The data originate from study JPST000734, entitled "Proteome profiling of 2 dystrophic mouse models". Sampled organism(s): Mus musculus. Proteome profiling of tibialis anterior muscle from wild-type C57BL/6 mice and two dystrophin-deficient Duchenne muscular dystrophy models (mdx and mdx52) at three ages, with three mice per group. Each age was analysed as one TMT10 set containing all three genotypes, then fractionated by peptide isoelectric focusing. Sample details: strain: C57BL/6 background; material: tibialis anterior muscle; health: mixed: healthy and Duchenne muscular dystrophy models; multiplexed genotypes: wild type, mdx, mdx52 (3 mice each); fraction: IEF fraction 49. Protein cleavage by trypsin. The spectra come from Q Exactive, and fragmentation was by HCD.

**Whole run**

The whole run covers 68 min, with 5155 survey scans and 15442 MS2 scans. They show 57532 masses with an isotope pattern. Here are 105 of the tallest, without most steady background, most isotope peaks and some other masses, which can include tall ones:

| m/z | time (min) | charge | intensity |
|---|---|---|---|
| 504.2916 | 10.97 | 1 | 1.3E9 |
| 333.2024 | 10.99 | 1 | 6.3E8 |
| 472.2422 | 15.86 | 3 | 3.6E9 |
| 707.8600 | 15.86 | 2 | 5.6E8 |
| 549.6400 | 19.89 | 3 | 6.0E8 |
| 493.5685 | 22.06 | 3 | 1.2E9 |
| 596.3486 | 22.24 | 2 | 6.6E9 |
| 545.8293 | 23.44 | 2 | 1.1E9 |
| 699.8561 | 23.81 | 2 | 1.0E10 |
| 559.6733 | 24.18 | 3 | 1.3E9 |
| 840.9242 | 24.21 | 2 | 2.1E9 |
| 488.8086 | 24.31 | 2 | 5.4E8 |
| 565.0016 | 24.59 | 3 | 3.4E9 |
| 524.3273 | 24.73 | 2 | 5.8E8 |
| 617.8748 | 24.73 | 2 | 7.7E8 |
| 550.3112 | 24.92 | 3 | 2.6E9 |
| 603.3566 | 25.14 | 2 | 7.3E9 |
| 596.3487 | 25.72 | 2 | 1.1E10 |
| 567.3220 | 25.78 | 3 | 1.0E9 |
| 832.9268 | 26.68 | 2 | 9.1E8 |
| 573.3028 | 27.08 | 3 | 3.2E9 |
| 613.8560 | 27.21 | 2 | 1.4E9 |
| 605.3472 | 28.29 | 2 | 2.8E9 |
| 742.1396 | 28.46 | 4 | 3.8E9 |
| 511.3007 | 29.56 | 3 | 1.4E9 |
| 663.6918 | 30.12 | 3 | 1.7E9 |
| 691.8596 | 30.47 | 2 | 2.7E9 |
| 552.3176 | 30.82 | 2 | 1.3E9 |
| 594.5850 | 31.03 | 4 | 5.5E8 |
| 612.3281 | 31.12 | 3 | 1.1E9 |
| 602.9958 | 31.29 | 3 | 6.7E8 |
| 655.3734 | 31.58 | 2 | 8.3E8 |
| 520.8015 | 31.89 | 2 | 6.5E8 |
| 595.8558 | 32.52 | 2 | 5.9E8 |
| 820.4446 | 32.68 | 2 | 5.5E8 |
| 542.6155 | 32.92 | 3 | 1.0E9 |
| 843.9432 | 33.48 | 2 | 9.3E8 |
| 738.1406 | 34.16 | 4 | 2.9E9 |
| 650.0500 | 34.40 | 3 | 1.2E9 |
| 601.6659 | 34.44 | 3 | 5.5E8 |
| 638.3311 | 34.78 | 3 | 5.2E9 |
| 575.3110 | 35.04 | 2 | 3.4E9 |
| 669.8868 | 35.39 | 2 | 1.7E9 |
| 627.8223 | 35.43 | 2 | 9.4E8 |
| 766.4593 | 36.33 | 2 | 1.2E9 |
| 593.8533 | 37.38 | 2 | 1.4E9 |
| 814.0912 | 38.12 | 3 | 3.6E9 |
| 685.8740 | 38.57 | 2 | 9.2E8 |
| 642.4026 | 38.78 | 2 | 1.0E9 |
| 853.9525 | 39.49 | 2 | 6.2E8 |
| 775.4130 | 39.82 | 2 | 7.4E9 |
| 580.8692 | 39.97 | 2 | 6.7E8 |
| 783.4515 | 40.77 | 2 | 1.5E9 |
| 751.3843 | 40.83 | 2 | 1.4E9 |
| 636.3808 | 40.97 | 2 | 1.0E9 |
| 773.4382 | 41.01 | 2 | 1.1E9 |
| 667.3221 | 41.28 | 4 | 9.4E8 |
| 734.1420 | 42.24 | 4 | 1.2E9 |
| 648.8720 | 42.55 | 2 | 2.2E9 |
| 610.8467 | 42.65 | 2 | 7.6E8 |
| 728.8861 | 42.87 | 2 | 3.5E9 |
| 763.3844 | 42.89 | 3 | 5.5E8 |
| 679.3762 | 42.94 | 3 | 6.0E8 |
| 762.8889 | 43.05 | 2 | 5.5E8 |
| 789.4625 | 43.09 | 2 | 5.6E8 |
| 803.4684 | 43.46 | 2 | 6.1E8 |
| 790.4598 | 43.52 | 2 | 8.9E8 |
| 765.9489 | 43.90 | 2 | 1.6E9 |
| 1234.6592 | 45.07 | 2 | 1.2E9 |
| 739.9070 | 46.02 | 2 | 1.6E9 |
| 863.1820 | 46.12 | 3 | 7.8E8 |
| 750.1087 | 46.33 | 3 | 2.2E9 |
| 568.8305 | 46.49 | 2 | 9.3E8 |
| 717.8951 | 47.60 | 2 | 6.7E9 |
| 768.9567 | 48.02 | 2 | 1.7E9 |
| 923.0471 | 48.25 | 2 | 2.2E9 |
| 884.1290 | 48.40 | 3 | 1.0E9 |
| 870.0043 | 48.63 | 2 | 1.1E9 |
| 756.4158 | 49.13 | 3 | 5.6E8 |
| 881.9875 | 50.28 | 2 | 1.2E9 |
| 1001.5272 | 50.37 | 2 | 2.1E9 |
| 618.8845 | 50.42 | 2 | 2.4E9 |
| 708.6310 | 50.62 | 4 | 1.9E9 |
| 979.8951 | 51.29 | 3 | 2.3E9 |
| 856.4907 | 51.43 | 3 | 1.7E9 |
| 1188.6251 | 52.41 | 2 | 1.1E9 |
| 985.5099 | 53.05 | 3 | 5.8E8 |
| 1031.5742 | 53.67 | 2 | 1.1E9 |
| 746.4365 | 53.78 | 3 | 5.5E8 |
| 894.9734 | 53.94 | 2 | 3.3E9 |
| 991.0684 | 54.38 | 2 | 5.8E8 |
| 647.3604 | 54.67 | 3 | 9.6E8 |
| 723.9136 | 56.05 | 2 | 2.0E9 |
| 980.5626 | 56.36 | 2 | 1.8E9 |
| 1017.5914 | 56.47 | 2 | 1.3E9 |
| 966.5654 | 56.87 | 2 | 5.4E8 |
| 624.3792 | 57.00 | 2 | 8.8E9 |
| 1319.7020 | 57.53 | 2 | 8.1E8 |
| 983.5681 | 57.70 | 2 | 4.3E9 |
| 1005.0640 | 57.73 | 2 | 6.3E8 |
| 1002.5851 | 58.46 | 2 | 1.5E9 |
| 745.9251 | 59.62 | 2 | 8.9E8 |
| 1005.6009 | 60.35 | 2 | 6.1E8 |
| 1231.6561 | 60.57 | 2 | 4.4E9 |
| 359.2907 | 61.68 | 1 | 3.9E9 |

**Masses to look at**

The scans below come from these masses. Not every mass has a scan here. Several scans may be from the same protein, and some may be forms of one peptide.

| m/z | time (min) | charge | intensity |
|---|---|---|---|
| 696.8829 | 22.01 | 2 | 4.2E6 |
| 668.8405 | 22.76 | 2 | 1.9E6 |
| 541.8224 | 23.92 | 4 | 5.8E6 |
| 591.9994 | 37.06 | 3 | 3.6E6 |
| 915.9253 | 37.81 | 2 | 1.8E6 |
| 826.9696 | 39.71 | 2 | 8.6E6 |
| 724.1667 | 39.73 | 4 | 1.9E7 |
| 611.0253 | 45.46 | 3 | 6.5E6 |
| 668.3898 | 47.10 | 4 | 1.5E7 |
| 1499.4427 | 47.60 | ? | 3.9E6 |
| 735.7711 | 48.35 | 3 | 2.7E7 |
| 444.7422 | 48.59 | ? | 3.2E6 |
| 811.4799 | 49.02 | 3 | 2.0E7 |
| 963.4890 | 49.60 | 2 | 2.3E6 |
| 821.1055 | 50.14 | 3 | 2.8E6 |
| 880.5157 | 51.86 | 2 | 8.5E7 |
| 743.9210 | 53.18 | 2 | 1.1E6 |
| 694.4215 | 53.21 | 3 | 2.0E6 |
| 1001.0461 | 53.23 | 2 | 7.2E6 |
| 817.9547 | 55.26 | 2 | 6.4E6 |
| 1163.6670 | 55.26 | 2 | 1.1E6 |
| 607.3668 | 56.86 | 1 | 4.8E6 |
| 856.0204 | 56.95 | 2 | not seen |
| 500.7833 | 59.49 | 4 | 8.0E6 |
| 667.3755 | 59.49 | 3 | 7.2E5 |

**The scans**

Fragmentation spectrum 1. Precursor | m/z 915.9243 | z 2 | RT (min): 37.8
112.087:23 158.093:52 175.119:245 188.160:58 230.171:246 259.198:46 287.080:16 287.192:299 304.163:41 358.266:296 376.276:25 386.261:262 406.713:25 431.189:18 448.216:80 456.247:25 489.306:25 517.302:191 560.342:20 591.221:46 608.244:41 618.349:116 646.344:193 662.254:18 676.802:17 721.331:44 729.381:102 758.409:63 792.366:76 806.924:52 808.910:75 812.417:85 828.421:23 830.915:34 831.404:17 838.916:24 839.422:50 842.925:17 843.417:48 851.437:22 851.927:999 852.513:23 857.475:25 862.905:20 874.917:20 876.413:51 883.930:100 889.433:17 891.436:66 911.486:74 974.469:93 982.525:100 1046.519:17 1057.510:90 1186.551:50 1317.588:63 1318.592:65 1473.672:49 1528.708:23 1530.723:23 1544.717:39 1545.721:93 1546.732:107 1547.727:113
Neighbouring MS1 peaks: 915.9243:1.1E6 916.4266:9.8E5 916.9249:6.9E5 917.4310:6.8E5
Best candidate: (+229.16)-GVMEM(+15.99)M(+15.99)VALC(+57.02)GSER
Confidence: near certain, 99%
Other possibilities: none
From: Protein unc-45 homolog B (Unc45b, Q8CGY6)
Explained peaks: 112.09 (immonium R-NH3); 158.09 (y1-NH3); 175.12 (y1); 230.17 (intact tag); 259.20 (a1); 287.19 (b1); 304.16 (y2); 358.27 (a2); 386.26 (b2); 431.19 (y4-NH3); 448.22 (y4); 489.31 (a3); 517.30 (b3); 591.22 (y5-NH3); 608.24 (y5); 618.35 (a4); 646.34 (b4); 721.33 (y6); 729.38 (b5-CH4SO); 792.37 (y7); 876.41 (b6-CH4SO); 883.93 (precursor-CH4SO(2+)); 891.44 (y8); 974.47 (y9-CH4SO); 1046.52 (b8-CH4SO)

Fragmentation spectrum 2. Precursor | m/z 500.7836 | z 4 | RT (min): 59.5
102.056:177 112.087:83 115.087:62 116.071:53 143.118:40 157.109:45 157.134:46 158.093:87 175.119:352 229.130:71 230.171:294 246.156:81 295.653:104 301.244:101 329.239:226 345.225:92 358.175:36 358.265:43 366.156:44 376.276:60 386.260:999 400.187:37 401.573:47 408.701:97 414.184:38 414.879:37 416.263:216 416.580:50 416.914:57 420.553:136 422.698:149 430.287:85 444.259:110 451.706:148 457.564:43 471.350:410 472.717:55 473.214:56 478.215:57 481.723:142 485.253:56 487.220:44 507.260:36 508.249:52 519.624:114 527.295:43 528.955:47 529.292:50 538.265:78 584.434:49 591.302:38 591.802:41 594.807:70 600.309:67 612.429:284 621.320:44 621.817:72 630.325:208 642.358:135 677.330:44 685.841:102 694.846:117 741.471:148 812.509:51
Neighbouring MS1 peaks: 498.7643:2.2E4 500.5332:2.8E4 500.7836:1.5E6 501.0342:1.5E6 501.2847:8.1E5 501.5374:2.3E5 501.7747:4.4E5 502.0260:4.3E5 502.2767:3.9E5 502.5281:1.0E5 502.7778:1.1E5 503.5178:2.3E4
Best candidate: (+229.16)-VGLLEALLPGQPEAVAR plus a calcium ion in place of two protons (+37.947 Da), site not determined
Confidence: very likely, 90%
Other possibilities: none
From: Glutathione synthetase (Gss, P51855)
Explained peaks: 102.06 (immonium E); 112.09 (immonium R-NH3); 157.11 (y1-H2O); 158.09 (y1-NH3); 175.12 (y1); 229.13 (y2-NH3); 230.17 (intact tag); 246.16 (y2); 301.24 (a1); 329.24 (b1); 345.23 (y3); 358.27 (a2); 386.26 (b2); 416.26 (y4); 471.35 (a3); 472.72 (y9-H2O(2+)); 473.21 (y9-H2O(2+) 13C); 481.72 (y9(2+)); 538.27 (y10(2+)); 584.43 (a4); 594.81 (y11(2+)); 612.43 (b4); 621.32 (y12-H2O(2+)); 621.82 (y12-NH3(2+)); 630.33 (y12(2+)); 685.84 (y13-H2O(2+)); 694.85 (y13(2+)); 741.47 (b5); 812.51 (b6)

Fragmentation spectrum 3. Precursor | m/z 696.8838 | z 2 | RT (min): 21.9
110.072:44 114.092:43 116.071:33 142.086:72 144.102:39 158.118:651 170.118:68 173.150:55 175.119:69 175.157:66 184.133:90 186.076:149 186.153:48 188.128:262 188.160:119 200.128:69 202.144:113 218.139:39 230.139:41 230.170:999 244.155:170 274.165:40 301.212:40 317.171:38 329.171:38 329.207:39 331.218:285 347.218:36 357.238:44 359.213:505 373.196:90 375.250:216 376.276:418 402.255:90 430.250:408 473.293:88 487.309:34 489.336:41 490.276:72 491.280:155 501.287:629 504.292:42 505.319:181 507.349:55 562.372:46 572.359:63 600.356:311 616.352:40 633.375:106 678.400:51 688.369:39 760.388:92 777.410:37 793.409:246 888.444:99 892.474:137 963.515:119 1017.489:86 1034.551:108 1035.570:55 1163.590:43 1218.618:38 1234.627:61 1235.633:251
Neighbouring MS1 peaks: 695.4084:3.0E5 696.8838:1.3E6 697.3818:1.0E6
Best candidate: (+229.16)-EAAVC(+57.02)QEK(+229.16)
Confidence: near certain, 99%
Other possibilities: none
From: Cation-independent mannose-6-phosphate receptor (Igf2r, Q07113)
Explained peaks: 230.17 (intact tag); 331.22 (a1); 359.21 (b1); 376.28 (y1); 402.26 (a2); 430.25 (b2); 473.29 (a3); 487.31 (y2-H2O); 501.29 (b3); 505.32 (y2); 572.36 (a4); 600.36 (b4); 616.35 (y3-NH3); 633.38 (y3); 688.37 (precursor-NH3(2+)); 760.39 (b5); 793.41 (y4); 888.44 (b6); 892.47 (y5); 963.52 (y6); 1017.49 (b7); 1034.55 (y7)

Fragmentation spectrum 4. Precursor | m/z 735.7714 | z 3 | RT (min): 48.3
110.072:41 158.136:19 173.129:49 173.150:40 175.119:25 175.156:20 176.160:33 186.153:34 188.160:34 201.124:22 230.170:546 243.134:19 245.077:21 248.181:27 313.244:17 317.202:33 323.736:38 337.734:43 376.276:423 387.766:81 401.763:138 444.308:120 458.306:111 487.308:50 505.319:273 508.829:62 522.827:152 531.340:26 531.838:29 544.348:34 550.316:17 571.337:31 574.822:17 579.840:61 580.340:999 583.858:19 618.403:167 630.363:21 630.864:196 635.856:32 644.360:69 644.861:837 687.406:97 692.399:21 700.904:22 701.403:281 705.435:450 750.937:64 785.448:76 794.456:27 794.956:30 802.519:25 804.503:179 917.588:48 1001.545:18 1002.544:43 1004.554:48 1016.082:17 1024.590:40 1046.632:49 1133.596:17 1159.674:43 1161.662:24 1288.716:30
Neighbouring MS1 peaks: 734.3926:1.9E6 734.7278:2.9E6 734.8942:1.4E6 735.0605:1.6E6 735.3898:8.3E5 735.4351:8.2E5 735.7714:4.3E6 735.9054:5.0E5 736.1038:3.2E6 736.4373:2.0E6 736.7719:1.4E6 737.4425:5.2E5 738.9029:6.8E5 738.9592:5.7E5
Best candidate: (+229.16)-SK(+229.16)QLEDELVSLQ(+0.98)K(+229.16)
Confidence: near certain, 99%
Other possibilities: none
From: Tropomyosin alpha-1 chain (Tpm1, P58771)
Explained peaks: 173.13 (internal SL-CO); 201.12 (internal SL); 230.17 (intact tag); 243.13 (internal LE); 245.08 (internal ED); 317.20 (b1); 337.73 (b2(2+)); 376.28 (y1); 401.76 (b3(2+)); 458.31 (b4(2+)); 487.31 (y2-H2O); 505.32 (y2); 522.83 (b5(2+)); 571.34 (b6-H2O(2+)); 580.34 (b6(2+)); 618.40 (y3); 635.86 (b7-H2O(2+)); 644.86 (b7(2+)); 692.40 (b8-H2O(2+)); 701.40 (b8(2+)); 705.44 (y4); 750.94 (b9(2+)); 785.45 (b10-H2O(2+)); 794.46 (b10(2+)); 794.96 (b10(2+) 13C); 802.52 (b3); 804.50 (y5); 917.59 (y6); 1046.63 (y7); 1159.67 (b6); 1161.66 (y8); 1288.72 (b7)

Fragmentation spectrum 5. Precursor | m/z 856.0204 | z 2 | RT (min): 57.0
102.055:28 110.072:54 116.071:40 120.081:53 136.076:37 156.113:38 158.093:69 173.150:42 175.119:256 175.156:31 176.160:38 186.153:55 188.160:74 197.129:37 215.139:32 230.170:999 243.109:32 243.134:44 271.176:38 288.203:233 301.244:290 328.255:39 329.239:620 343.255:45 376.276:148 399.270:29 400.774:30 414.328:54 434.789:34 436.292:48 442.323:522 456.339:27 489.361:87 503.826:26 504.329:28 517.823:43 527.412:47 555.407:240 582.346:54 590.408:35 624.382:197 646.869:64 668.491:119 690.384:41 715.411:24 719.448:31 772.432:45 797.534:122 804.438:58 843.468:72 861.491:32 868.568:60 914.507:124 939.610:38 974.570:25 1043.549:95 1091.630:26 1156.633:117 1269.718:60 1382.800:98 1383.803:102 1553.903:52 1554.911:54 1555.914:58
Best candidate: (+229.16)-VLILEAAGGQIELR
Confidence: near certain, 99%
Other possibilities: none
From: Endonuclease G, mitochondrial (Endog, O08600)
Explained peaks: 102.06 (immonium E); 158.09 (y1-NH3); 175.12 (y1); 215.14 (internal LE-CO); 230.17 (intact tag); 243.11 (internal GGQ); 243.13 (internal LE); 271.18 (y2-NH3); 288.20 (y2); 301.24 (a1); 329.24 (b1); 414.33 (a2); 442.32 (b2); 527.41 (a3); 555.41 (b3); 668.49 (b4); 715.41 (y6); 772.43 (y7); 797.53 (b5); 843.47 (y8); 868.57 (b6); 914.51 (y9); 939.61 (b7); 1043.55 (y10); 1156.63 (y11); 1269.72 (y12); 1382.80 (y13); 1383.80 (y13 13C)

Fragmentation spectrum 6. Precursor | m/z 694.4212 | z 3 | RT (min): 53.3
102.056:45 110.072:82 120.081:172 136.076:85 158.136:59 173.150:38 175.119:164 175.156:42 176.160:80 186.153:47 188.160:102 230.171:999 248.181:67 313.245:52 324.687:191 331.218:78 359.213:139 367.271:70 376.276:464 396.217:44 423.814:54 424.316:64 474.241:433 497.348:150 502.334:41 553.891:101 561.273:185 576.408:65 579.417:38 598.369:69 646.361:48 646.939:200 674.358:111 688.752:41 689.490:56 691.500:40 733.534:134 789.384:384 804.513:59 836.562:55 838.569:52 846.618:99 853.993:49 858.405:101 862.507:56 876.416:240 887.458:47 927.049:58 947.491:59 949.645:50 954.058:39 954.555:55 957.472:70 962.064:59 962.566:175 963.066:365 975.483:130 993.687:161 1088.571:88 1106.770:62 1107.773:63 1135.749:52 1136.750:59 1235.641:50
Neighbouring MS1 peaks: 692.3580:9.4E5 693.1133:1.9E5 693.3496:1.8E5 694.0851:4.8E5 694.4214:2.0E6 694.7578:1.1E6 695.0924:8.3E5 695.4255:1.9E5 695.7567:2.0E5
Best candidate: (+229.16)-EDSLDSVLFLK(+229.16)K(+229.16)
Confidence: near certain, 99%
Other possibilities: none
From: Cullin-4A (Cul4a, Q3TCH7) (or a close relative)
Explained peaks: 102.06 (immonium E); 120.08 (immonium F); 230.17 (intact tag); 331.22 (a1); 359.21 (b1); 367.27 (y2(2+)); 376.28 (y1); 423.81 (y3(2+)); 474.24 (b2); 497.35 (y4(2+)); 553.89 (y5(2+)); 561.27 (b3); 646.36 (a4); 646.94 (y7(2+)); 674.36 (b4); 688.75 (precursor-NH3(3+)); 733.53 (y2); 789.38 (b5); 804.51 (y10(2+)); 846.62 (y3); 858.41 (b6-H2O); 876.42 (b6); 947.49 (a7); 957.47 (b7-H2O); 975.48 (b7); 993.69 (y4); 1088.57 (b8); 1106.77 (y5); 1107.77 (y5 13C); 1235.64 (b9)

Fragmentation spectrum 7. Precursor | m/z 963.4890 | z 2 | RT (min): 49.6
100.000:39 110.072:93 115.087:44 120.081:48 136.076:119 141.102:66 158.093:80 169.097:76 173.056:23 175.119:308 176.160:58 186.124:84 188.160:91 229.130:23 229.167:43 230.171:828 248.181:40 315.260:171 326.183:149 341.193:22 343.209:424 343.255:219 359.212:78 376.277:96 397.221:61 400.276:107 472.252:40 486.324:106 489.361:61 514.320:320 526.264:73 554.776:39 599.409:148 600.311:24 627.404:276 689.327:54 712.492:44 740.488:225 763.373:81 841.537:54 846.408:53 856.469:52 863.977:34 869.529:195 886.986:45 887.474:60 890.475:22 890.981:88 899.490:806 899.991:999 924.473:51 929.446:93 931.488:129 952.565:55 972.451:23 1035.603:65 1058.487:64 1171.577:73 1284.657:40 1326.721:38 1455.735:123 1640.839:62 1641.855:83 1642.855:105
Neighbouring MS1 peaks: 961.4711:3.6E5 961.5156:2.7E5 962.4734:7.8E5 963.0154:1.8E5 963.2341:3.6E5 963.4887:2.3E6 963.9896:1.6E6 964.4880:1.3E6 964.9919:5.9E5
Best candidate: (+229.16)-LGNLLEM(+15.99)M(+15.99)YQEPAR
Confidence: near certain, 99%
Other possibilities: none
From: Deoxyguanosine kinase, mitochondrial (Dguok, Q9QX60)
Explained peaks: 136.08 (immonium Y); 158.09 (y1-NH3); 175.12 (y1); 229.13 (y2-NH3); 230.17 (intact tag); 315.26 (a1); 326.18 (y3-NH3); 343.21 (y3); 343.26 (b1); 400.28 (b2); 472.25 (y4); 486.32 (a3); 514.32 (b3); 599.41 (a4); 600.31 (y5); 627.40 (b4); 712.49 (a5); 740.49 (b5); 763.37 (y6); 841.54 (a6); 846.41 (y7-CH4SO); 869.53 (b6); 931.49 (precursor-CH4SO(2+)); 952.57 (b7-CH4SO)

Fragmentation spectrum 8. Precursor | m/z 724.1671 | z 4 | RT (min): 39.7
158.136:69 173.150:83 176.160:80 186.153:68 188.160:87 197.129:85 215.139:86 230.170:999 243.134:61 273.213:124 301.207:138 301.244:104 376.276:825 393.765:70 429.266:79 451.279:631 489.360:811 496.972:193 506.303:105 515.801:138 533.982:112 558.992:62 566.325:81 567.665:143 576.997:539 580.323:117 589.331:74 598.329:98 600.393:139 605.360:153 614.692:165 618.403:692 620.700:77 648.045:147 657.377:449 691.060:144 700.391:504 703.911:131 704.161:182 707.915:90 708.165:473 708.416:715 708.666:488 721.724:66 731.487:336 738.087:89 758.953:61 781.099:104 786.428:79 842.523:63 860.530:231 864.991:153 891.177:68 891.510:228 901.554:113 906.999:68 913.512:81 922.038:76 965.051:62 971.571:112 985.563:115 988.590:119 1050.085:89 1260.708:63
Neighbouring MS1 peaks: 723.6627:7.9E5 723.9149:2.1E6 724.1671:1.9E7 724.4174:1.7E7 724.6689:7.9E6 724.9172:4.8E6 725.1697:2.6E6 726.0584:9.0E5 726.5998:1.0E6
Best candidate: (+229.16)-AQK(+229.16)DEEK(+229.16)M(+15.99)EIQEIQ(+0.98)LK(+229.16)
Confidence: near certain, 99%
Other possibilities: none
From: Tropomyosin alpha-1 chain (Tpm1, P58771)
Explained peaks: 230.17 (intact tag); 273.21 (a1); 301.21 (b1); 376.28 (y1); 393.77 (b3(2+)); 429.27 (b2); 451.28 (b4(2+)); 489.36 (y2); 506.30 (b7(3+)); 515.80 (b5(2+)); 580.32 (b6(2+)); 598.33 (b9(3+)); 600.39 (y3-H2O); 618.40 (y3); 708.17 (precursor-CH4SO(4+)); 708.42 (precursor-CH4SO(4+) 13C); 708.67 (precursor-CH4SO(4+) 13C2); 721.72 (b12(3+)); 731.49 (y4); 758.95 (b7(2+)); 842.52 (y5-H2O); 860.53 (y5); 901.55 (b4); 971.57 (y6-NH3); 988.59 (y6)

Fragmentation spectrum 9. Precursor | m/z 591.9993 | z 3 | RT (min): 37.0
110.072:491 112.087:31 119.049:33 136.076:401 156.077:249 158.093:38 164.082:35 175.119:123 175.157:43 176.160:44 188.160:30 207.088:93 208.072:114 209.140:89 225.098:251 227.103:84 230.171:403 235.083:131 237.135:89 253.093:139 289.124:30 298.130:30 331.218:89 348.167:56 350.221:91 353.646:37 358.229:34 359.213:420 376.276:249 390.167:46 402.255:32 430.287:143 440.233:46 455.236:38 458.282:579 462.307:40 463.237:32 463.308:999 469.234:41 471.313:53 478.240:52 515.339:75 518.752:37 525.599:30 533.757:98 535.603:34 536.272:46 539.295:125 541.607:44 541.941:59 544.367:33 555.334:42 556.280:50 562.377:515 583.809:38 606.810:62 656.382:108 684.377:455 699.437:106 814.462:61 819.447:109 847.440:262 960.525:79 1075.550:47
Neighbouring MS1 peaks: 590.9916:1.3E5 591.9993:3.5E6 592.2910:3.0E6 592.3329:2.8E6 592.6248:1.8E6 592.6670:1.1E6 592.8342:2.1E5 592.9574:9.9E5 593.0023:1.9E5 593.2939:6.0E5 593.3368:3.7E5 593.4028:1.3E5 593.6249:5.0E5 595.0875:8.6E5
Best candidate: (+229.16)-EVPEYLN(+0.98)HVSK(+229.16)
Confidence: near certain, 99%
Other possibilities: none
From: Cullin-4A (Cul4a, Q3TCH7)
Explained peaks: 110.07 (immonium H); 136.08 (immonium Y); 209.14 (internal HV-CO); 225.10 (internal N(+0.98)H-CO); 227.10 (internal PE); 230.17 (intact tag); 237.14 (internal HV); 253.09 (internal N(+0.98)H); 331.22 (a1); 350.22 (y4(2+)); 359.21 (b1); 376.28 (y1); 390.17 (internal PEY); 430.29 (a2); 458.28 (b2); 463.31 (y2); 544.37 (y3-H2O); 555.33 (b3); 562.38 (y3); 606.81 (b8(2+)); 656.38 (a4); 684.38 (b4); 699.44 (y4); 814.46 (y5); 819.45 (a5); 847.44 (b5); 960.53 (b6); 1075.55 (b7)

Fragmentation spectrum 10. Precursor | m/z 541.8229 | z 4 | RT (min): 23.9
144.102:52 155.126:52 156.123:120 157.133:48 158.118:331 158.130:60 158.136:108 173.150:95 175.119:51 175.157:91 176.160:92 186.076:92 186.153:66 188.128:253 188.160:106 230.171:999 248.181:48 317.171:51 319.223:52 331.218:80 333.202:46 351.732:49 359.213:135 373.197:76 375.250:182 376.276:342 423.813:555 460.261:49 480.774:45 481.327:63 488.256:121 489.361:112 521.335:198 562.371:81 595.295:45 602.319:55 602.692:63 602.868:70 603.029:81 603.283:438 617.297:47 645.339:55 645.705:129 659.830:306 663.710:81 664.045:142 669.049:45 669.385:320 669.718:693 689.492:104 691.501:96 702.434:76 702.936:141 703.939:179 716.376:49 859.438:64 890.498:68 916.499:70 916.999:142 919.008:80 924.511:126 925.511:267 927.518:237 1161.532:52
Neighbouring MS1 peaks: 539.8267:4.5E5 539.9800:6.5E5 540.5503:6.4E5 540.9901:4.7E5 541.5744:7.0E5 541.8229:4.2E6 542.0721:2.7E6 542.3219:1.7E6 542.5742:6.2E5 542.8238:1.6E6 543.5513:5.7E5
Best candidate: (+229.16)-EEN(+0.98)K(+229.16)GGEDK(+229.16)LK(+229.16)
Confidence: near certain, 99%
Other possibilities: none
From: 14-3-3 protein epsilon (Ywhae, P62259)
Explained peaks: 230.17 (intact tag); 331.22 (a1); 359.21 (b1); 376.28 (y1); 423.81 (y3(2+)); 460.26 (a2); 480.77 (b4(2+)); 481.33 (y4(2+)); 488.26 (b2); 489.36 (y2); 521.34 (y8(3+)); 602.32 (b7(2+)); 602.69 (y10(3+)); 602.87 (y7(2+)); 603.03 (y10(3+) 13C); 603.28 (b3); 659.83 (b8(2+))

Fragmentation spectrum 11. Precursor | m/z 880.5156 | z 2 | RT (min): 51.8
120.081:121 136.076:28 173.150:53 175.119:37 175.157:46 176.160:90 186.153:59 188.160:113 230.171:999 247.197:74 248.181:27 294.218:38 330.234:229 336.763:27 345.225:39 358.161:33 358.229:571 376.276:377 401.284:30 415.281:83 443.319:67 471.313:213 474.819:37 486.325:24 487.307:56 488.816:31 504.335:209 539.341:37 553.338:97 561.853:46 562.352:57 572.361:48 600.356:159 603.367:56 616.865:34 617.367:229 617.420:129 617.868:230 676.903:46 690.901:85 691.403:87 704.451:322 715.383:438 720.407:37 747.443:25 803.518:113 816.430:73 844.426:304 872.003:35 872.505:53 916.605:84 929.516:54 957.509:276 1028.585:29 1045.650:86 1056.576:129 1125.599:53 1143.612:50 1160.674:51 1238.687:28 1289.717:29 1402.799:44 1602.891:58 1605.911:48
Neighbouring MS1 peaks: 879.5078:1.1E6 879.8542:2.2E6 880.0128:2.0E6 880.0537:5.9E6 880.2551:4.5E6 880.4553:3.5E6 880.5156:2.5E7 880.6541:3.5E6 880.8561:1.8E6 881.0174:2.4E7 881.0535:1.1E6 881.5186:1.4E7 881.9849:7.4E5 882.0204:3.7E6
Best candidate: (+229.16)-QLEDELVSLQK(+229.16)
Confidence: near certain, 99%
Other possibilities: none
From: Tropomyosin alpha-1 chain (Tpm1, P58771)
Explained peaks: 230.17 (intact tag); 330.23 (a1); 358.16 (internal LED); 358.23 (b1); 376.28 (y1); 443.32 (a2); 471.31 (b2); 486.33 (y2-H2O); 487.31 (y2-NH3); 504.34 (y2); 572.36 (a3); 600.36 (b3); 617.42 (y3); 704.45 (y4); 715.38 (b4); 803.52 (y5); 816.43 (a5); 844.43 (b5); 872.00 (precursor-NH3(2+)); 872.51 (precursor-NH3(2+) 13C); 916.61 (y6); 929.52 (a6); 957.51 (b6); 1028.59 (a7); 1045.65 (y7); 1056.58 (b7); 1125.60 (b8-H2O); 1143.61 (b8); 1160.67 (y8); 1238.69 (b9-H2O); 1289.72 (y9); 1402.80 (y10)

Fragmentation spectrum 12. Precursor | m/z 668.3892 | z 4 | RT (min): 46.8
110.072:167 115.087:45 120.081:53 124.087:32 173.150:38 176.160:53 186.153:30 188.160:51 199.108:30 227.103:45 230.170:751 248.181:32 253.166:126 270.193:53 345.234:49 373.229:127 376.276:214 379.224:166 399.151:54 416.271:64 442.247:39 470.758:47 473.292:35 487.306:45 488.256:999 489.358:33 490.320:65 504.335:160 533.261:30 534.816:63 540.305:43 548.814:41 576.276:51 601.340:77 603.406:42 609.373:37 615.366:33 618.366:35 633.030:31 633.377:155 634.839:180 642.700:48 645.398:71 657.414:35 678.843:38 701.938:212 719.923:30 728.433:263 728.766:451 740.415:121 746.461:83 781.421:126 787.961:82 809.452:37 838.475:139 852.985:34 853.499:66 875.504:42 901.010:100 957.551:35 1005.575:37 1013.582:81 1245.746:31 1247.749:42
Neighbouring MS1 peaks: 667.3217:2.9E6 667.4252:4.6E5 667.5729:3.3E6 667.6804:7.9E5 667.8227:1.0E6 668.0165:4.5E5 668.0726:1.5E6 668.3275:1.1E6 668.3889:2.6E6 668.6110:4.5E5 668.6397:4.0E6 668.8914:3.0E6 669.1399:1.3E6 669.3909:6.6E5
Best candidate: (+229.16)-E(+14.02)DLRLPEGDLGK(+229.16)EIEQK(+229.16)
Confidence: very likely, 90%
Other possibilities: none
From: Eukaryotic translation initiation factor 5A-1 (Eif5a, P63242)
Explained peaks: 199.11 (internal PE-CO); 227.10 (internal PE); 230.17 (intact tag); 270.19 (internal LR); 345.23 (a1); 373.23 (b1); 376.28 (y1); 379.22 (b4(2+)); 399.15 (internal PEGD); 487.31 (y2-NH3); 488.26 (b2); 504.34 (y2); 540.31 (b7-NH3(2+)); 548.81 (b7(2+)); 601.34 (b3); 615.37 (y3-H2O); 633.38 (y3); 634.84 (b9(2+)); 645.40 (y7(2+)); 657.41 (internal LGK(+229.16)E); 701.94 (y8(2+)); 728.43 (y15(3+)); 728.77 (y15(3+) 13C); 740.42 (b4-NH3); 746.46 (y4); 787.96 (y10(2+)); 853.50 (b5-NH3); 875.50 (y5); 901.01 (y12(2+)); 957.55 (y13(2+))

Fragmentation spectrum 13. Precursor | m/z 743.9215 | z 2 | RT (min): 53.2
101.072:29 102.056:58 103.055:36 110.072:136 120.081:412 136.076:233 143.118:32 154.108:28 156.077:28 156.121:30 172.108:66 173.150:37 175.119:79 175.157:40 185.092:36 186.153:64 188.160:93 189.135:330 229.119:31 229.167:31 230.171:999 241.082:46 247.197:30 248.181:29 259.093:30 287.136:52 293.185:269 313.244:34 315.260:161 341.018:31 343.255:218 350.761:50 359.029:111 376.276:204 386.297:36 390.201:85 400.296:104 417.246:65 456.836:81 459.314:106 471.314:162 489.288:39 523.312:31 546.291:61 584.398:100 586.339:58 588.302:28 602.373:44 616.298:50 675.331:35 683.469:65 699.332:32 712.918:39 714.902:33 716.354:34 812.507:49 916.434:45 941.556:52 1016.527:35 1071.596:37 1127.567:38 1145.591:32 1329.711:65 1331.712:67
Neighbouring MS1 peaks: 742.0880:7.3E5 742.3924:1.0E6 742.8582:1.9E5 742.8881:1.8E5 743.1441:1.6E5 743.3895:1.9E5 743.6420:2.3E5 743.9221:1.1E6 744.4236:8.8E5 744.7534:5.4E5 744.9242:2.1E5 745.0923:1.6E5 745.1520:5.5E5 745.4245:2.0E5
Best candidate: (+229.16)-IQLVEEELDR(+14.02)
Confidence: likely, 70%
Other possibilities: (+229.16)-IQLVEEELD(+14.02)R (long shot, 20%)
The peaks do not settle the modification site.
From: Tropomyosin alpha-1 chain (Tpm1, P58771) (or a close relative)
Explained peaks, assuming the first: 101.07 (immonium Q); 102.06 (immonium E); 172.11 (y1-NH3); 189.14 (y1); 230.17 (intact tag); 287.14 (y2-NH3); 315.26 (a1); 343.26 (b1); 417.25 (y3); 471.31 (b2); 546.29 (y4); 584.40 (b3); 675.33 (y5); 683.47 (b4); 812.51 (b5); 941.56 (b6); 1016.53 (y8); 1127.57 (y9-NH3)

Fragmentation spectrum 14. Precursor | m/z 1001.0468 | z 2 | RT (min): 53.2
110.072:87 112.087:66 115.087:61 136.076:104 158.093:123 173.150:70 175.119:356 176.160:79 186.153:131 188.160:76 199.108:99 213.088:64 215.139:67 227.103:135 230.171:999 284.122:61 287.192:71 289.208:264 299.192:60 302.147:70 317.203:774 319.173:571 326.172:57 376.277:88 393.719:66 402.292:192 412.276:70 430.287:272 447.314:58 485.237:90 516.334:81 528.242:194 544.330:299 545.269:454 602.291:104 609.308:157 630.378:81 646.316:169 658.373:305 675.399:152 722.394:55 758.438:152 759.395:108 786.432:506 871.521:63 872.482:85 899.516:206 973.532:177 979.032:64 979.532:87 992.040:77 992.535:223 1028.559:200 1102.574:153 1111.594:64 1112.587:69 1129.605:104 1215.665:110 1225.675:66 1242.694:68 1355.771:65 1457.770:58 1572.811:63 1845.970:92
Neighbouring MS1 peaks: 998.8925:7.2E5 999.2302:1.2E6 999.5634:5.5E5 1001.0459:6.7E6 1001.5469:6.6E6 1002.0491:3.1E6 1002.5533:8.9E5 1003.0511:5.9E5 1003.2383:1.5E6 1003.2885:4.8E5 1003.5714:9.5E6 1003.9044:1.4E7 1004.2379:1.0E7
Best candidate: (+229.16)-SLNNQIETLLTPEGSR
Confidence: near certain, 99%
Other possibilities: none
From: Collagen alpha-2(I) chain (Col1a2, Q01149)
Explained peaks: 112.09 (immonium R-NH3); 158.09 (y1-NH3); 175.12 (y1); 199.11 (internal TP); 215.14 (internal TL); 227.10 (internal PE); 230.17 (intact tag); 284.12 (internal PEG); 289.21 (a1); 302.15 (y3-NH3); 317.20 (b1); 319.17 (y3); 402.29 (a2); 412.28 (b2-H2O); 430.29 (b2); 485.24 (internal NQIE); 516.33 (a3); 528.24 (y5-NH3); 544.33 (b3); 545.27 (y5); 630.38 (a4); 646.32 (y6); 658.37 (b4); 758.44 (a5); 759.40 (y7); 786.43 (b5); 871.52 (a6); 872.48 (y8); 899.52 (b6); 973.53 (y9); 992.04 (precursor-H2O(2+)); 992.54 (precursor-NH3(2+)); 1028.56 (b7); 1102.57 (y10); 1111.59 (b8-H2O); 1112.59 (b8-NH3); 1129.61 (b8); 1215.67 (y11); 1225.68 (b9-NH3); 1242.69 (b9); 1355.77 (b10); 1457.77 (y13)

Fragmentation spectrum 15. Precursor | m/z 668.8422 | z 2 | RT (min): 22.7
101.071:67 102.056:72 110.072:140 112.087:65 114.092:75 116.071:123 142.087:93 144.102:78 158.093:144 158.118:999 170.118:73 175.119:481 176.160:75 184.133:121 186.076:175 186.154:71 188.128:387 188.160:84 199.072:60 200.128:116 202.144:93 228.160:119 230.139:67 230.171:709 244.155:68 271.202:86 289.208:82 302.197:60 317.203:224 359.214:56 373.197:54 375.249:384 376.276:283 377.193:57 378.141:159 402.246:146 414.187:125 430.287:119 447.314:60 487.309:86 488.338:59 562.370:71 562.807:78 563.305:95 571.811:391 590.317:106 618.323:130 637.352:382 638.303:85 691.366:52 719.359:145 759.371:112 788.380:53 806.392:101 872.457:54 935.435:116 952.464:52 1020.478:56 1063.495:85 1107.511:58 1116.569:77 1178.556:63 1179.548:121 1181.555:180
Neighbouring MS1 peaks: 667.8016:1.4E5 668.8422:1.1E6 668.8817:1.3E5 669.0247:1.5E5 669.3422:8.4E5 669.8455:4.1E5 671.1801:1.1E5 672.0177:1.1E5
Best candidate: (+229.16)-SLC(+57.02)ESEQVR
Confidence: near certain, 99%
Other possibilities: none
From: Synaptic plasticity regulator PANTS (Q3U595)
Explained peaks: 101.07 (immonium Q); 102.06 (immonium E); 112.09 (immonium R-NH3); 158.09 (y1-NH3); 175.12 (y1); 230.17 (intact tag); 289.21 (a1); 317.20 (b1); 402.25 (y3); 430.29 (b2); 590.32 (b3); 618.32 (y5); 691.37 (a4); 719.36 (b4); 788.38 (b5-H2O); 806.39 (b5); 935.44 (b6); 1020.48 (y8); 1063.50 (b7)

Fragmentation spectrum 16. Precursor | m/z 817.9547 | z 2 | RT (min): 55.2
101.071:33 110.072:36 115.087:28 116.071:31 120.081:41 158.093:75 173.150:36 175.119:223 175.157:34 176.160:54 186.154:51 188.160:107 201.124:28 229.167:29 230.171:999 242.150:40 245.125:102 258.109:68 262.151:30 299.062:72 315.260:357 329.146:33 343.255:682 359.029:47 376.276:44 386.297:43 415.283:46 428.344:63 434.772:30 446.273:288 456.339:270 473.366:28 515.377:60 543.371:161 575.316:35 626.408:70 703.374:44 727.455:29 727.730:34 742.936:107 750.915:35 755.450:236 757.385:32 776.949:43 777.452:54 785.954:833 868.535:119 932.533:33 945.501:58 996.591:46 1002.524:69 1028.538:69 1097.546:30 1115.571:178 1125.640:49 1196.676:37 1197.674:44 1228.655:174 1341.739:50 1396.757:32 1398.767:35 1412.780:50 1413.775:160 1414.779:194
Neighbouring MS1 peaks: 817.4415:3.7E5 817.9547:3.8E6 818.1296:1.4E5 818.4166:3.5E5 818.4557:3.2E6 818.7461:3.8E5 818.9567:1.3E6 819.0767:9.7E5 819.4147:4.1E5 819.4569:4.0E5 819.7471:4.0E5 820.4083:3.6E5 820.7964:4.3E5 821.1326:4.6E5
Best candidate: (+229.16)-LLSM(+15.99)ELQEALSR
Confidence: near certain, 99%
Other possibilities: none
From: Protein canopy homolog 4 (Cnpy4, Q8BQ47)
Explained peaks: 101.07 (immonium Q); 158.09 (y1-NH3); 175.12 (y1); 230.17 (intact tag); 245.13 (y2-NH3); 262.15 (y2); 315.26 (a1); 329.15 (internal QEA); 343.26 (b1); 428.34 (a2); 446.27 (y4); 456.34 (b2); 515.38 (a3); 543.37 (b3); 575.32 (y5); 626.41 (b4-CH4SO); 703.37 (y6); 755.45 (b5-CH4SO); 785.95 (precursor-CH4SO(2+)); 868.54 (b6-CH4SO); 932.53 (b6); 945.50 (y8); 996.59 (b7-CH4SO); 1028.54 (y9-CH4SO); 1115.57 (y10-CH4SO); 1125.64 (b8-CH4SO); 1196.68 (b9-CH4SO); 1197.67 (b9-CH4SO 13C); 1228.66 (y11-CH4SO)

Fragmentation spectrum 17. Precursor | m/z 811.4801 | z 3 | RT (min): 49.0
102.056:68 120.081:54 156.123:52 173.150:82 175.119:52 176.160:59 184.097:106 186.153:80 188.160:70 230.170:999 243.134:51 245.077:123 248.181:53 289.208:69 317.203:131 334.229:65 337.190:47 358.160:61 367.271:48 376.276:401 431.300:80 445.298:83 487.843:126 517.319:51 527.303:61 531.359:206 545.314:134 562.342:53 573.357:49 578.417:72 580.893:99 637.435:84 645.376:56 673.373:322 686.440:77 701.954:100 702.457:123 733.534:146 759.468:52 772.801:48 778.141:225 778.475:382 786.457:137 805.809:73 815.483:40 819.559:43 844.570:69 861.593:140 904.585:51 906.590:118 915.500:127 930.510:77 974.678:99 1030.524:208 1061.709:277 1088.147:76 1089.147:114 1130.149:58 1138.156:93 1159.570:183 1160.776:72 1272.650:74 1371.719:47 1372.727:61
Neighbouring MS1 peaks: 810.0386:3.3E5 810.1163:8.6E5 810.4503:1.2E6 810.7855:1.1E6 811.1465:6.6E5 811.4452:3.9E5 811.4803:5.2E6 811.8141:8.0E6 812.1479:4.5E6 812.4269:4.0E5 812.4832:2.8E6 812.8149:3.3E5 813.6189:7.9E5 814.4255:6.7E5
Best candidate: (+229.16)-SK(+100.02)QLEDELVSLQK(+229.16)K(+229.16)
Confidence: very likely, 90%
Other possibilities: none
From: Tropomyosin alpha-1 chain (Tpm1, P58771)
Explained peaks: 102.06 (immonium E); 230.17 (intact tag); 243.13 (internal LE); 245.08 (internal ED); 289.21 (a1); 317.20 (b1); 337.19 (b3(2+)); 358.16 (internal LED); 367.27 (y2(2+)); 376.28 (y1); 431.30 (y3(2+)); 487.84 (y4(2+)); 517.32 (a2); 527.30 (b2-H2O); 531.36 (y5(2+)); 545.31 (b2); 580.89 (y6(2+)); 637.44 (y7(2+)); 645.38 (a3); 673.37 (b3); 686.44 (internal SLQK(+229.16)); 701.95 (y8(2+)); 702.46 (y8(2+) 13C); 733.53 (y2); 759.47 (y9(2+)); 786.46 (b4); 805.81 (precursor-NH3(3+)); 815.48 (y10-NH3(2+)); 844.57 (y3-NH3); 861.59 (y3); 915.50 (b5); 974.68 (y4); 1030.52 (b6); 1061.71 (y5); 1159.57 (b7); 1160.78 (y6); 1272.65 (b8); 1371.72 (b9); 1372.73 (b9 13C)

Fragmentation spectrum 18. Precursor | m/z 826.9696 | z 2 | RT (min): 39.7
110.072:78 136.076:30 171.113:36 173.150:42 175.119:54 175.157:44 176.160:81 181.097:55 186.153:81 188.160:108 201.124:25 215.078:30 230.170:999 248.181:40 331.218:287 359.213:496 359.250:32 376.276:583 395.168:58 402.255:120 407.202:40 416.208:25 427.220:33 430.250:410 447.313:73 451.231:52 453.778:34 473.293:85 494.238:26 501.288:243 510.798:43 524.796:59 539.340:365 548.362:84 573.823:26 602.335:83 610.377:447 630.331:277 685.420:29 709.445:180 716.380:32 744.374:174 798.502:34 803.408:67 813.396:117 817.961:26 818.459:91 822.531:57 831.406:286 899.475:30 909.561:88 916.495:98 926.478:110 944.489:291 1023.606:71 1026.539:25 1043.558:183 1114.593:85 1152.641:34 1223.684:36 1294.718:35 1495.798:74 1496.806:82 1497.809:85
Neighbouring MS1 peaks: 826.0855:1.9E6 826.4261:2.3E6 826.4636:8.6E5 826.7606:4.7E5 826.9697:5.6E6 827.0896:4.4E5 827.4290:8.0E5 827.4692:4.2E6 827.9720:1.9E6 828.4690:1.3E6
Best candidate: (+229.16)-EAAENSLVAYK(+229.16)
Confidence: near certain, 99%
Other possibilities: none
From: 14-3-3 protein epsilon (Ywhae, P62259)
Explained peaks: 136.08 (immonium Y); 171.11 (internal VA); 201.12 (internal SL); 230.17 (intact tag); 331.22 (a1); 359.21 (b1); 359.25 (y1-NH3); 376.28 (y1); 402.26 (a2); 430.25 (b2); 473.29 (a3); 501.29 (b3); 539.34 (y2); 602.34 (a4); 610.38 (y3); 630.33 (b4); 709.45 (y4); 716.38 (a5); 744.37 (b5); 803.41 (a6); 813.40 (b6-H2O); 817.96 (precursor-H2O(2+)); 818.46 (precursor-NH3(2+)); 822.53 (y5); 831.41 (b6); 909.56 (y6); 916.50 (a7); 926.48 (b7-H2O); 944.49 (b7); 1023.61 (y7); 1026.54 (b8-NH3); 1043.56 (b8); 1114.59 (b9); 1152.64 (y8); 1223.68 (y9); 1294.72 (y10)

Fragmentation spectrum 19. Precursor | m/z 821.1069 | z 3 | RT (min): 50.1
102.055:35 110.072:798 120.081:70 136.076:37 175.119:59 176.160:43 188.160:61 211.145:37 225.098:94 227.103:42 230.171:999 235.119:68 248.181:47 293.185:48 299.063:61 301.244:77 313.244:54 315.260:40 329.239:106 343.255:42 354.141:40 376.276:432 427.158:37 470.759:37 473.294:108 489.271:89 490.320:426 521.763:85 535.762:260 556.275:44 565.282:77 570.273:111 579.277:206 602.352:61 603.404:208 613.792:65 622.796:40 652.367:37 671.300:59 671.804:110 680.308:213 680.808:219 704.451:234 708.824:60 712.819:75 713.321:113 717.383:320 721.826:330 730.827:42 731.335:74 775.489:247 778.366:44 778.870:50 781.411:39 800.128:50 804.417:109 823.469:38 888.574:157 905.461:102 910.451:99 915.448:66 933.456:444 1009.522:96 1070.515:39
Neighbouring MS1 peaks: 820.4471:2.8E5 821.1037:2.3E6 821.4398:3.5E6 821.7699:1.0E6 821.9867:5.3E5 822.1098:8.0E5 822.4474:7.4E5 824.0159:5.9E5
Best candidate: (+229.16)-VC(+57.02)IDSEHSSDTLLATLNK(+229.16)
Confidence: near certain, 99%
Other possibilities: none
From: Copper transport protein ATOX1 (Atox1, O08997)
Explained peaks: 102.06 (immonium E); 110.07 (immonium H); 225.10 (internal HS); 230.17 (intact tag); 301.24 (a1); 329.24 (b1); 354.14 (internal SEH); 376.28 (y1); 427.16 (internal HSSD); 473.29 (y2-NH3); 489.27 (b2); 490.32 (y2); 535.76 (b7(2+)); 570.27 (b8-H2O(2+)); 579.28 (b8(2+)); 602.35 (b3); 603.40 (y3); 613.79 (b9-H2O(2+)); 622.80 (b9(2+)); 671.30 (b10-H2O(2+)); 680.31 (b10(2+)); 680.81 (b10(2+) 13C); 704.45 (y4); 717.38 (b4); 721.83 (b11-H2O(2+)); 730.83 (b11(2+)); 731.34 (b11(2+) 13C); 775.49 (y5); 778.37 (b12-H2O(2+)); 778.87 (b12-H2O(2+) 13C); 804.42 (b5); 888.57 (y6); 905.46 (a6); 915.45 (b6-H2O); 933.46 (b6); 1070.52 (b7)

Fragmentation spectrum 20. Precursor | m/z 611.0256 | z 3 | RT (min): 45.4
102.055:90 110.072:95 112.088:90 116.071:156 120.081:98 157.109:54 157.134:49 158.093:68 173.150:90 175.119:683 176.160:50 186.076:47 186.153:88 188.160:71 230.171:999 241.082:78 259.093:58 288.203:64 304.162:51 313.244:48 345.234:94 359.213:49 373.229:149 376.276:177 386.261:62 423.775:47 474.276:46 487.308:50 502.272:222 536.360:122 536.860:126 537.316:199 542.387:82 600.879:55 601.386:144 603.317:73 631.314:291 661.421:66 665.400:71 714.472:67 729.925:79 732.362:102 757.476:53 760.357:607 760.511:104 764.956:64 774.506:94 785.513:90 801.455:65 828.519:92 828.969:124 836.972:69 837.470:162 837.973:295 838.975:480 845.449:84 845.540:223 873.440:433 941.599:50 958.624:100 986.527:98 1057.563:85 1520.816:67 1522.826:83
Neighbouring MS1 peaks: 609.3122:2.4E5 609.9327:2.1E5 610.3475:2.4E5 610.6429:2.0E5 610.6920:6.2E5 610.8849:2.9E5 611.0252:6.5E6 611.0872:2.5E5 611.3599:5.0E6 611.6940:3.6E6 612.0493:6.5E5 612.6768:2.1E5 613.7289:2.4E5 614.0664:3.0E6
Best candidate: no peptide assigned

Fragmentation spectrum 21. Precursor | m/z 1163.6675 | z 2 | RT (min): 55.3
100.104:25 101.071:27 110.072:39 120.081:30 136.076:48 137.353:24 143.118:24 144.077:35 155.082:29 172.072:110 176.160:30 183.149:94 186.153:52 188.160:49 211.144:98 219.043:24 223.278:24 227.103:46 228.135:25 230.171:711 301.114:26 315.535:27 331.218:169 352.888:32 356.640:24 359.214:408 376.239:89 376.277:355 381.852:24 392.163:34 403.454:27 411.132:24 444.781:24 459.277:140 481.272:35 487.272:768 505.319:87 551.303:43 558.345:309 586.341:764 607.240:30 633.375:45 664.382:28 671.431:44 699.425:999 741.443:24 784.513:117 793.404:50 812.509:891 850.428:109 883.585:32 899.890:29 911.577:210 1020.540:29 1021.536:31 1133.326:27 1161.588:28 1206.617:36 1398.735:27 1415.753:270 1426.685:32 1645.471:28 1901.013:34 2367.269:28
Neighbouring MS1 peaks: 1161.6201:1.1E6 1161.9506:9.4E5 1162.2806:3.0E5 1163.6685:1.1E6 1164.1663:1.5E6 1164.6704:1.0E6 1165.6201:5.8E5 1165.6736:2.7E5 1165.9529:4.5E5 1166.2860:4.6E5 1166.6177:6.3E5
Best candidate: (+229.16)-EQVLLVPLGQGLGC(+57.02)QEK(+229.16)
Confidence: near certain, 99%
Other possibilities: none
From: MKIAA4127 protein (Bltp3a, Q570Z6)
Explained peaks: 101.07 (immonium Q); 183.15 (internal PL-CO); 211.14 (internal PL); 228.14 (internal QV); 230.17 (intact tag); 331.22 (a1); 359.21 (b1); 376.28 (y1); 459.28 (a2); 487.27 (b2); 505.32 (y2); 558.35 (a3); 586.34 (b3); 633.38 (y3); 671.43 (a4); 699.43 (b4); 784.51 (a5); 793.40 (y4); 812.51 (b5); 850.43 (y5); 883.59 (a6); 911.58 (b6); 1020.54 (y7); 1021.54 (y7 13C); 1398.74 (y11-NH3); 1415.75 (y11)

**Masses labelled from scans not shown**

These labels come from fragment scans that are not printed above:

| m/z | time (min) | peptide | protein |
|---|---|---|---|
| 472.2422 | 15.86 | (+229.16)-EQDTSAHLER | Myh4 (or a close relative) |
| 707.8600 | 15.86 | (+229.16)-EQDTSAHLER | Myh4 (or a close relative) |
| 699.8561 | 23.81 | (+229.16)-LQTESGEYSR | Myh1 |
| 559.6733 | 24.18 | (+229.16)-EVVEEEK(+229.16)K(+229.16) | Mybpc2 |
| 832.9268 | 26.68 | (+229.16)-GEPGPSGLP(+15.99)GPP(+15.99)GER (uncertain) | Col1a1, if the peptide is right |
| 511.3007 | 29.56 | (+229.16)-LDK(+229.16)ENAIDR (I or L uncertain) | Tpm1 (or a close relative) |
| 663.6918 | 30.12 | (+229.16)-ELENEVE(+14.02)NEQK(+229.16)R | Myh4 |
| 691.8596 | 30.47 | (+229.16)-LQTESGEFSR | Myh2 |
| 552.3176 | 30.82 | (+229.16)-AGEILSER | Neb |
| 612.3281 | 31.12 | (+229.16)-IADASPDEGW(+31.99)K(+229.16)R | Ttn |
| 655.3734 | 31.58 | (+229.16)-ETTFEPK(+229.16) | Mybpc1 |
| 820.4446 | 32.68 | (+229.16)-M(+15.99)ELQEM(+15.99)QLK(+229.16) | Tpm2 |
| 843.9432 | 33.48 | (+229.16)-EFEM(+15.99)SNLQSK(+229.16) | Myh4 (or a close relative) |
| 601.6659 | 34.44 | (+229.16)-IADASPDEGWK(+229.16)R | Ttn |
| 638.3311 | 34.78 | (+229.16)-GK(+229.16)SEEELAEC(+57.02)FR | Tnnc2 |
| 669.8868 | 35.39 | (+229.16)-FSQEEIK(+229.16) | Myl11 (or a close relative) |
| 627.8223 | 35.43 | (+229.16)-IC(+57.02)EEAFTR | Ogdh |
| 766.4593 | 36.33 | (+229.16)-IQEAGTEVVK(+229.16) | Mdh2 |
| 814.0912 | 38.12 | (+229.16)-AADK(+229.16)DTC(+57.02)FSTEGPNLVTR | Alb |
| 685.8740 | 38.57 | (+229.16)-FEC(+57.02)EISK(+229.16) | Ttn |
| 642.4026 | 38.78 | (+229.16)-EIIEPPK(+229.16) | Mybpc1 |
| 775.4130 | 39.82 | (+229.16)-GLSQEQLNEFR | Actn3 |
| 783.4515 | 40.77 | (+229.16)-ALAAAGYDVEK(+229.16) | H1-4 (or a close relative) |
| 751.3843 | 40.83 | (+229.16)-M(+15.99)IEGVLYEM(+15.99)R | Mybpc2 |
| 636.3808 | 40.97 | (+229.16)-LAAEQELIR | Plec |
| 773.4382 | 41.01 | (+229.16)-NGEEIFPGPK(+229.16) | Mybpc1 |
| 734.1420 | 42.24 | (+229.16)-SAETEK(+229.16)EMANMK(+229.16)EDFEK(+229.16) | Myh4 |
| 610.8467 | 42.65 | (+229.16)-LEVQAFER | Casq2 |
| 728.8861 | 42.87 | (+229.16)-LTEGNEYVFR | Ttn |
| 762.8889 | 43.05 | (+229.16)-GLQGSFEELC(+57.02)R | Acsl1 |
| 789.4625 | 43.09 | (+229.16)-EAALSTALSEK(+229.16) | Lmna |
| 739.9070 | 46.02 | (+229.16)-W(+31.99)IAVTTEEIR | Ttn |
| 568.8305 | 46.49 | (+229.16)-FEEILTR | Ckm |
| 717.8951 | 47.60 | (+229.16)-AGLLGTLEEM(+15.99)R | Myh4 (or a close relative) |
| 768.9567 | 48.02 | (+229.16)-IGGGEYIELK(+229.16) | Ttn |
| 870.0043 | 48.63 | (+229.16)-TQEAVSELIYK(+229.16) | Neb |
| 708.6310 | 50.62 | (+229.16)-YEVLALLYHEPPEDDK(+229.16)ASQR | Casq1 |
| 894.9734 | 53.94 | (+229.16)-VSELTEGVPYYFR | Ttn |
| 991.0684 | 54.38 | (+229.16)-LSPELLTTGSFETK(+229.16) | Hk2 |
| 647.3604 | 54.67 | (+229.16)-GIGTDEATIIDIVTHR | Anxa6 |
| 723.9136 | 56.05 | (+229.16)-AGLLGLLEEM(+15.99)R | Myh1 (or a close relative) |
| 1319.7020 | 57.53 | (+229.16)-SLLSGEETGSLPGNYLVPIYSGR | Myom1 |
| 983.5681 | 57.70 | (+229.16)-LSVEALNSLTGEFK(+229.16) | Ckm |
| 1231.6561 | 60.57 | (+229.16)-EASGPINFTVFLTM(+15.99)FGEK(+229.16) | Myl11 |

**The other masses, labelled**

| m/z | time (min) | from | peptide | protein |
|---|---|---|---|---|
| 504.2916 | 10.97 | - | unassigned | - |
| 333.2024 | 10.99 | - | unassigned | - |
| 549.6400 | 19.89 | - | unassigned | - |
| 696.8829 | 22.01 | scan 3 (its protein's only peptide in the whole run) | (+229.16)-EAAVC(+57.02)QEK(+229.16) | Igf2r (rests on one peptide) |
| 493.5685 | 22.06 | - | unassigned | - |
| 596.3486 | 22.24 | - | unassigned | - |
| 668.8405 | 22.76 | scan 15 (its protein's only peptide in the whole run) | (+229.16)-SLC(+57.02)ESEQVR | Synaptic plasticity regulator PANTS (Q3U595) (rests on one peptide) |
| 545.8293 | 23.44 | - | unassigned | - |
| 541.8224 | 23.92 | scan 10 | (+229.16)-EEN(+0.98)K(+229.16)GGEDK(+229.16)LK(+229.16) | Ywhae |
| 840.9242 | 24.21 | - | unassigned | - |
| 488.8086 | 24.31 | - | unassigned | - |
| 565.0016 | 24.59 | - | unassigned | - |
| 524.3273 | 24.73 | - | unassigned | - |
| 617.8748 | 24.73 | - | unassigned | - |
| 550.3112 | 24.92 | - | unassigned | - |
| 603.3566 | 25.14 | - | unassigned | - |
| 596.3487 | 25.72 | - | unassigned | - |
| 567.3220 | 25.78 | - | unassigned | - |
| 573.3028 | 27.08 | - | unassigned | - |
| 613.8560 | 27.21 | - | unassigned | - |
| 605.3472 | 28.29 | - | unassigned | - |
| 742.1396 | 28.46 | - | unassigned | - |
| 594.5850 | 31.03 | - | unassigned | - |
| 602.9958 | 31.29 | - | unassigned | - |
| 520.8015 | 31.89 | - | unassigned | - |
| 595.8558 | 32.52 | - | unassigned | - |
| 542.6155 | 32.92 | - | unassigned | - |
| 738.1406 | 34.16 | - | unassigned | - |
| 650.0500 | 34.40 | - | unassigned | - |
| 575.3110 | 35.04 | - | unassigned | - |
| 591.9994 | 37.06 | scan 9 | (+229.16)-EVPEYLN(+0.98)HVSK(+229.16) | Cul4a |
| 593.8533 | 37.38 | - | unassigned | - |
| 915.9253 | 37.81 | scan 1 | (+229.16)-GVMEM(+15.99)M(+15.99)VALC(+57.02)GSER | Unc45b |
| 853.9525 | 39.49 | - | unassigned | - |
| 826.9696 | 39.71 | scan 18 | (+229.16)-EAAENSLVAYK(+229.16) | Ywhae |
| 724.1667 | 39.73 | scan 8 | (+229.16)-AQK(+229.16)DEEK(+229.16)M(+15.99)EIQEIQ(+0.98)LK(+229.16) | Tpm1 |
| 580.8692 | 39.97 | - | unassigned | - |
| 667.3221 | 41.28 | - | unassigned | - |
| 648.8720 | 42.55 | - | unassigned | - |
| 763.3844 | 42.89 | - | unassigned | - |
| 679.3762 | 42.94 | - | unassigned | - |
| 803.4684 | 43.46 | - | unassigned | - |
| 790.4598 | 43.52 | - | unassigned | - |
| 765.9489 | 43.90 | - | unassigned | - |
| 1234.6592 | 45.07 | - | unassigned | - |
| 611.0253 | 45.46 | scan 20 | unassigned | - |
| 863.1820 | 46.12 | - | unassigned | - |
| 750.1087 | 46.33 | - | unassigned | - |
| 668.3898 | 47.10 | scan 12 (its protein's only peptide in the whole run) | (+229.16)-E(+14.02)DLRLPEGDLGK(+229.16)EIEQK(+229.16) | Eif5a (rests on one peptide) |
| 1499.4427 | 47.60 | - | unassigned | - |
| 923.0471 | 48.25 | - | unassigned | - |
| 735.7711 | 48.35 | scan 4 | (+229.16)-SK(+229.16)QLEDELVSLQ(+0.98)K(+229.16) | Tpm1 |
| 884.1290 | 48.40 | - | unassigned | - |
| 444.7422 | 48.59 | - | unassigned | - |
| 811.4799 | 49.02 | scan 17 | (+229.16)-SK(+100.02)QLEDELVSLQK(+229.16)K(+229.16) | Tpm1 |
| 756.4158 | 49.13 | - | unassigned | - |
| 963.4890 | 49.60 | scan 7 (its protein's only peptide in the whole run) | (+229.16)-LGNLLEM(+15.99)M(+15.99)YQEPAR | Dguok (rests on one peptide) |
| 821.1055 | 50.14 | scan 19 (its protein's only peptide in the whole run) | (+229.16)-VC(+57.02)IDSEHSSDTLLATLNK(+229.16) | Atox1 (rests on one peptide) |
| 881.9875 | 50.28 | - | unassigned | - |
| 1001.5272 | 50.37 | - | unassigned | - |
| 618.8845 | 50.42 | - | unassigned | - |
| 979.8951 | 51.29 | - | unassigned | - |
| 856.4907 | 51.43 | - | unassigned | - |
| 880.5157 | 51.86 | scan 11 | (+229.16)-QLEDELVSLQK(+229.16) | Tpm1 |
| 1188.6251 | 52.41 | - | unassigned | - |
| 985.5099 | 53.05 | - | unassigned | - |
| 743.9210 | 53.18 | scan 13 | (+229.16)-IQLVEEELDR(+14.02) (site uncertain) | Tpm1 (or a close relative) |
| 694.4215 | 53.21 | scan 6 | (+229.16)-EDSLDSVLFLK(+229.16)K(+229.16) | Cul4a (or a close relative) |
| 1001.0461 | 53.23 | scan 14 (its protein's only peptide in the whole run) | (+229.16)-SLNNQIETLLTPEGSR | Col1a2 (rests on one peptide) |
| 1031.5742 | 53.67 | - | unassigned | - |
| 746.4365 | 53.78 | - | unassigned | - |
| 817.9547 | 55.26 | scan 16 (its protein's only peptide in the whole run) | (+229.16)-LLSM(+15.99)ELQEALSR | Cnpy4 (rests on one peptide) |
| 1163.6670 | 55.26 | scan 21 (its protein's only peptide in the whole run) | (+229.16)-EQVLLVPLGQGLGC(+57.02)QEK(+229.16) | Bltp3a (rests on one peptide) |
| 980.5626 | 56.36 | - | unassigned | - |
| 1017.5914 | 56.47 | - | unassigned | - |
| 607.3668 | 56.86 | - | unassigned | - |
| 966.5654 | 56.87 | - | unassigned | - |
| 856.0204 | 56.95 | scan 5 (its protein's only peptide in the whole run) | (+229.16)-VLILEAAGGQIELR | Endog (rests on one peptide) |
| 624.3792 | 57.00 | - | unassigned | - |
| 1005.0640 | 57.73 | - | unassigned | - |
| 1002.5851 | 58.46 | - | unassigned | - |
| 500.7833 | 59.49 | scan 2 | (+229.16)-VGLLEALLPGQPEAVAR plus a calcium ion in place of two protons (+37.947 Da), site not determined | Gss |
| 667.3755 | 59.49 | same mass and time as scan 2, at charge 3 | (+229.16)-VGLLEALLPGQPEAVAR and a calcium ion in place of two protons (+37.947 Da), position not fixed by the fragments | Gss |
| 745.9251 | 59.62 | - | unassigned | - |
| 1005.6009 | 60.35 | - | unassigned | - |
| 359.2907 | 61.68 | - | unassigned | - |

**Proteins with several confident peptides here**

- Scans 4, 8, 11, 13 and 17: 5 peptides of Tropomyosin alpha-1 chain (Tpm1, P58771). These scans cover residues 36-49, 92-101 and 134-149 of its 284 residues. 1 of the peptides could also come from a close relative.
- Scans 6 and 9: 2 peptides of Cullin-4A (Cul4a, Q3TCH7). These scans cover residues 123-134 and 255-265 of its 759 residues. 1 of the peptides could also come from a close relative.
- Scans 10 and 18: 2 peptides of 14-3-3 protein epsilon (Ywhae, P62259). These scans cover residues 70-80 and 143-153 of its 255 residues.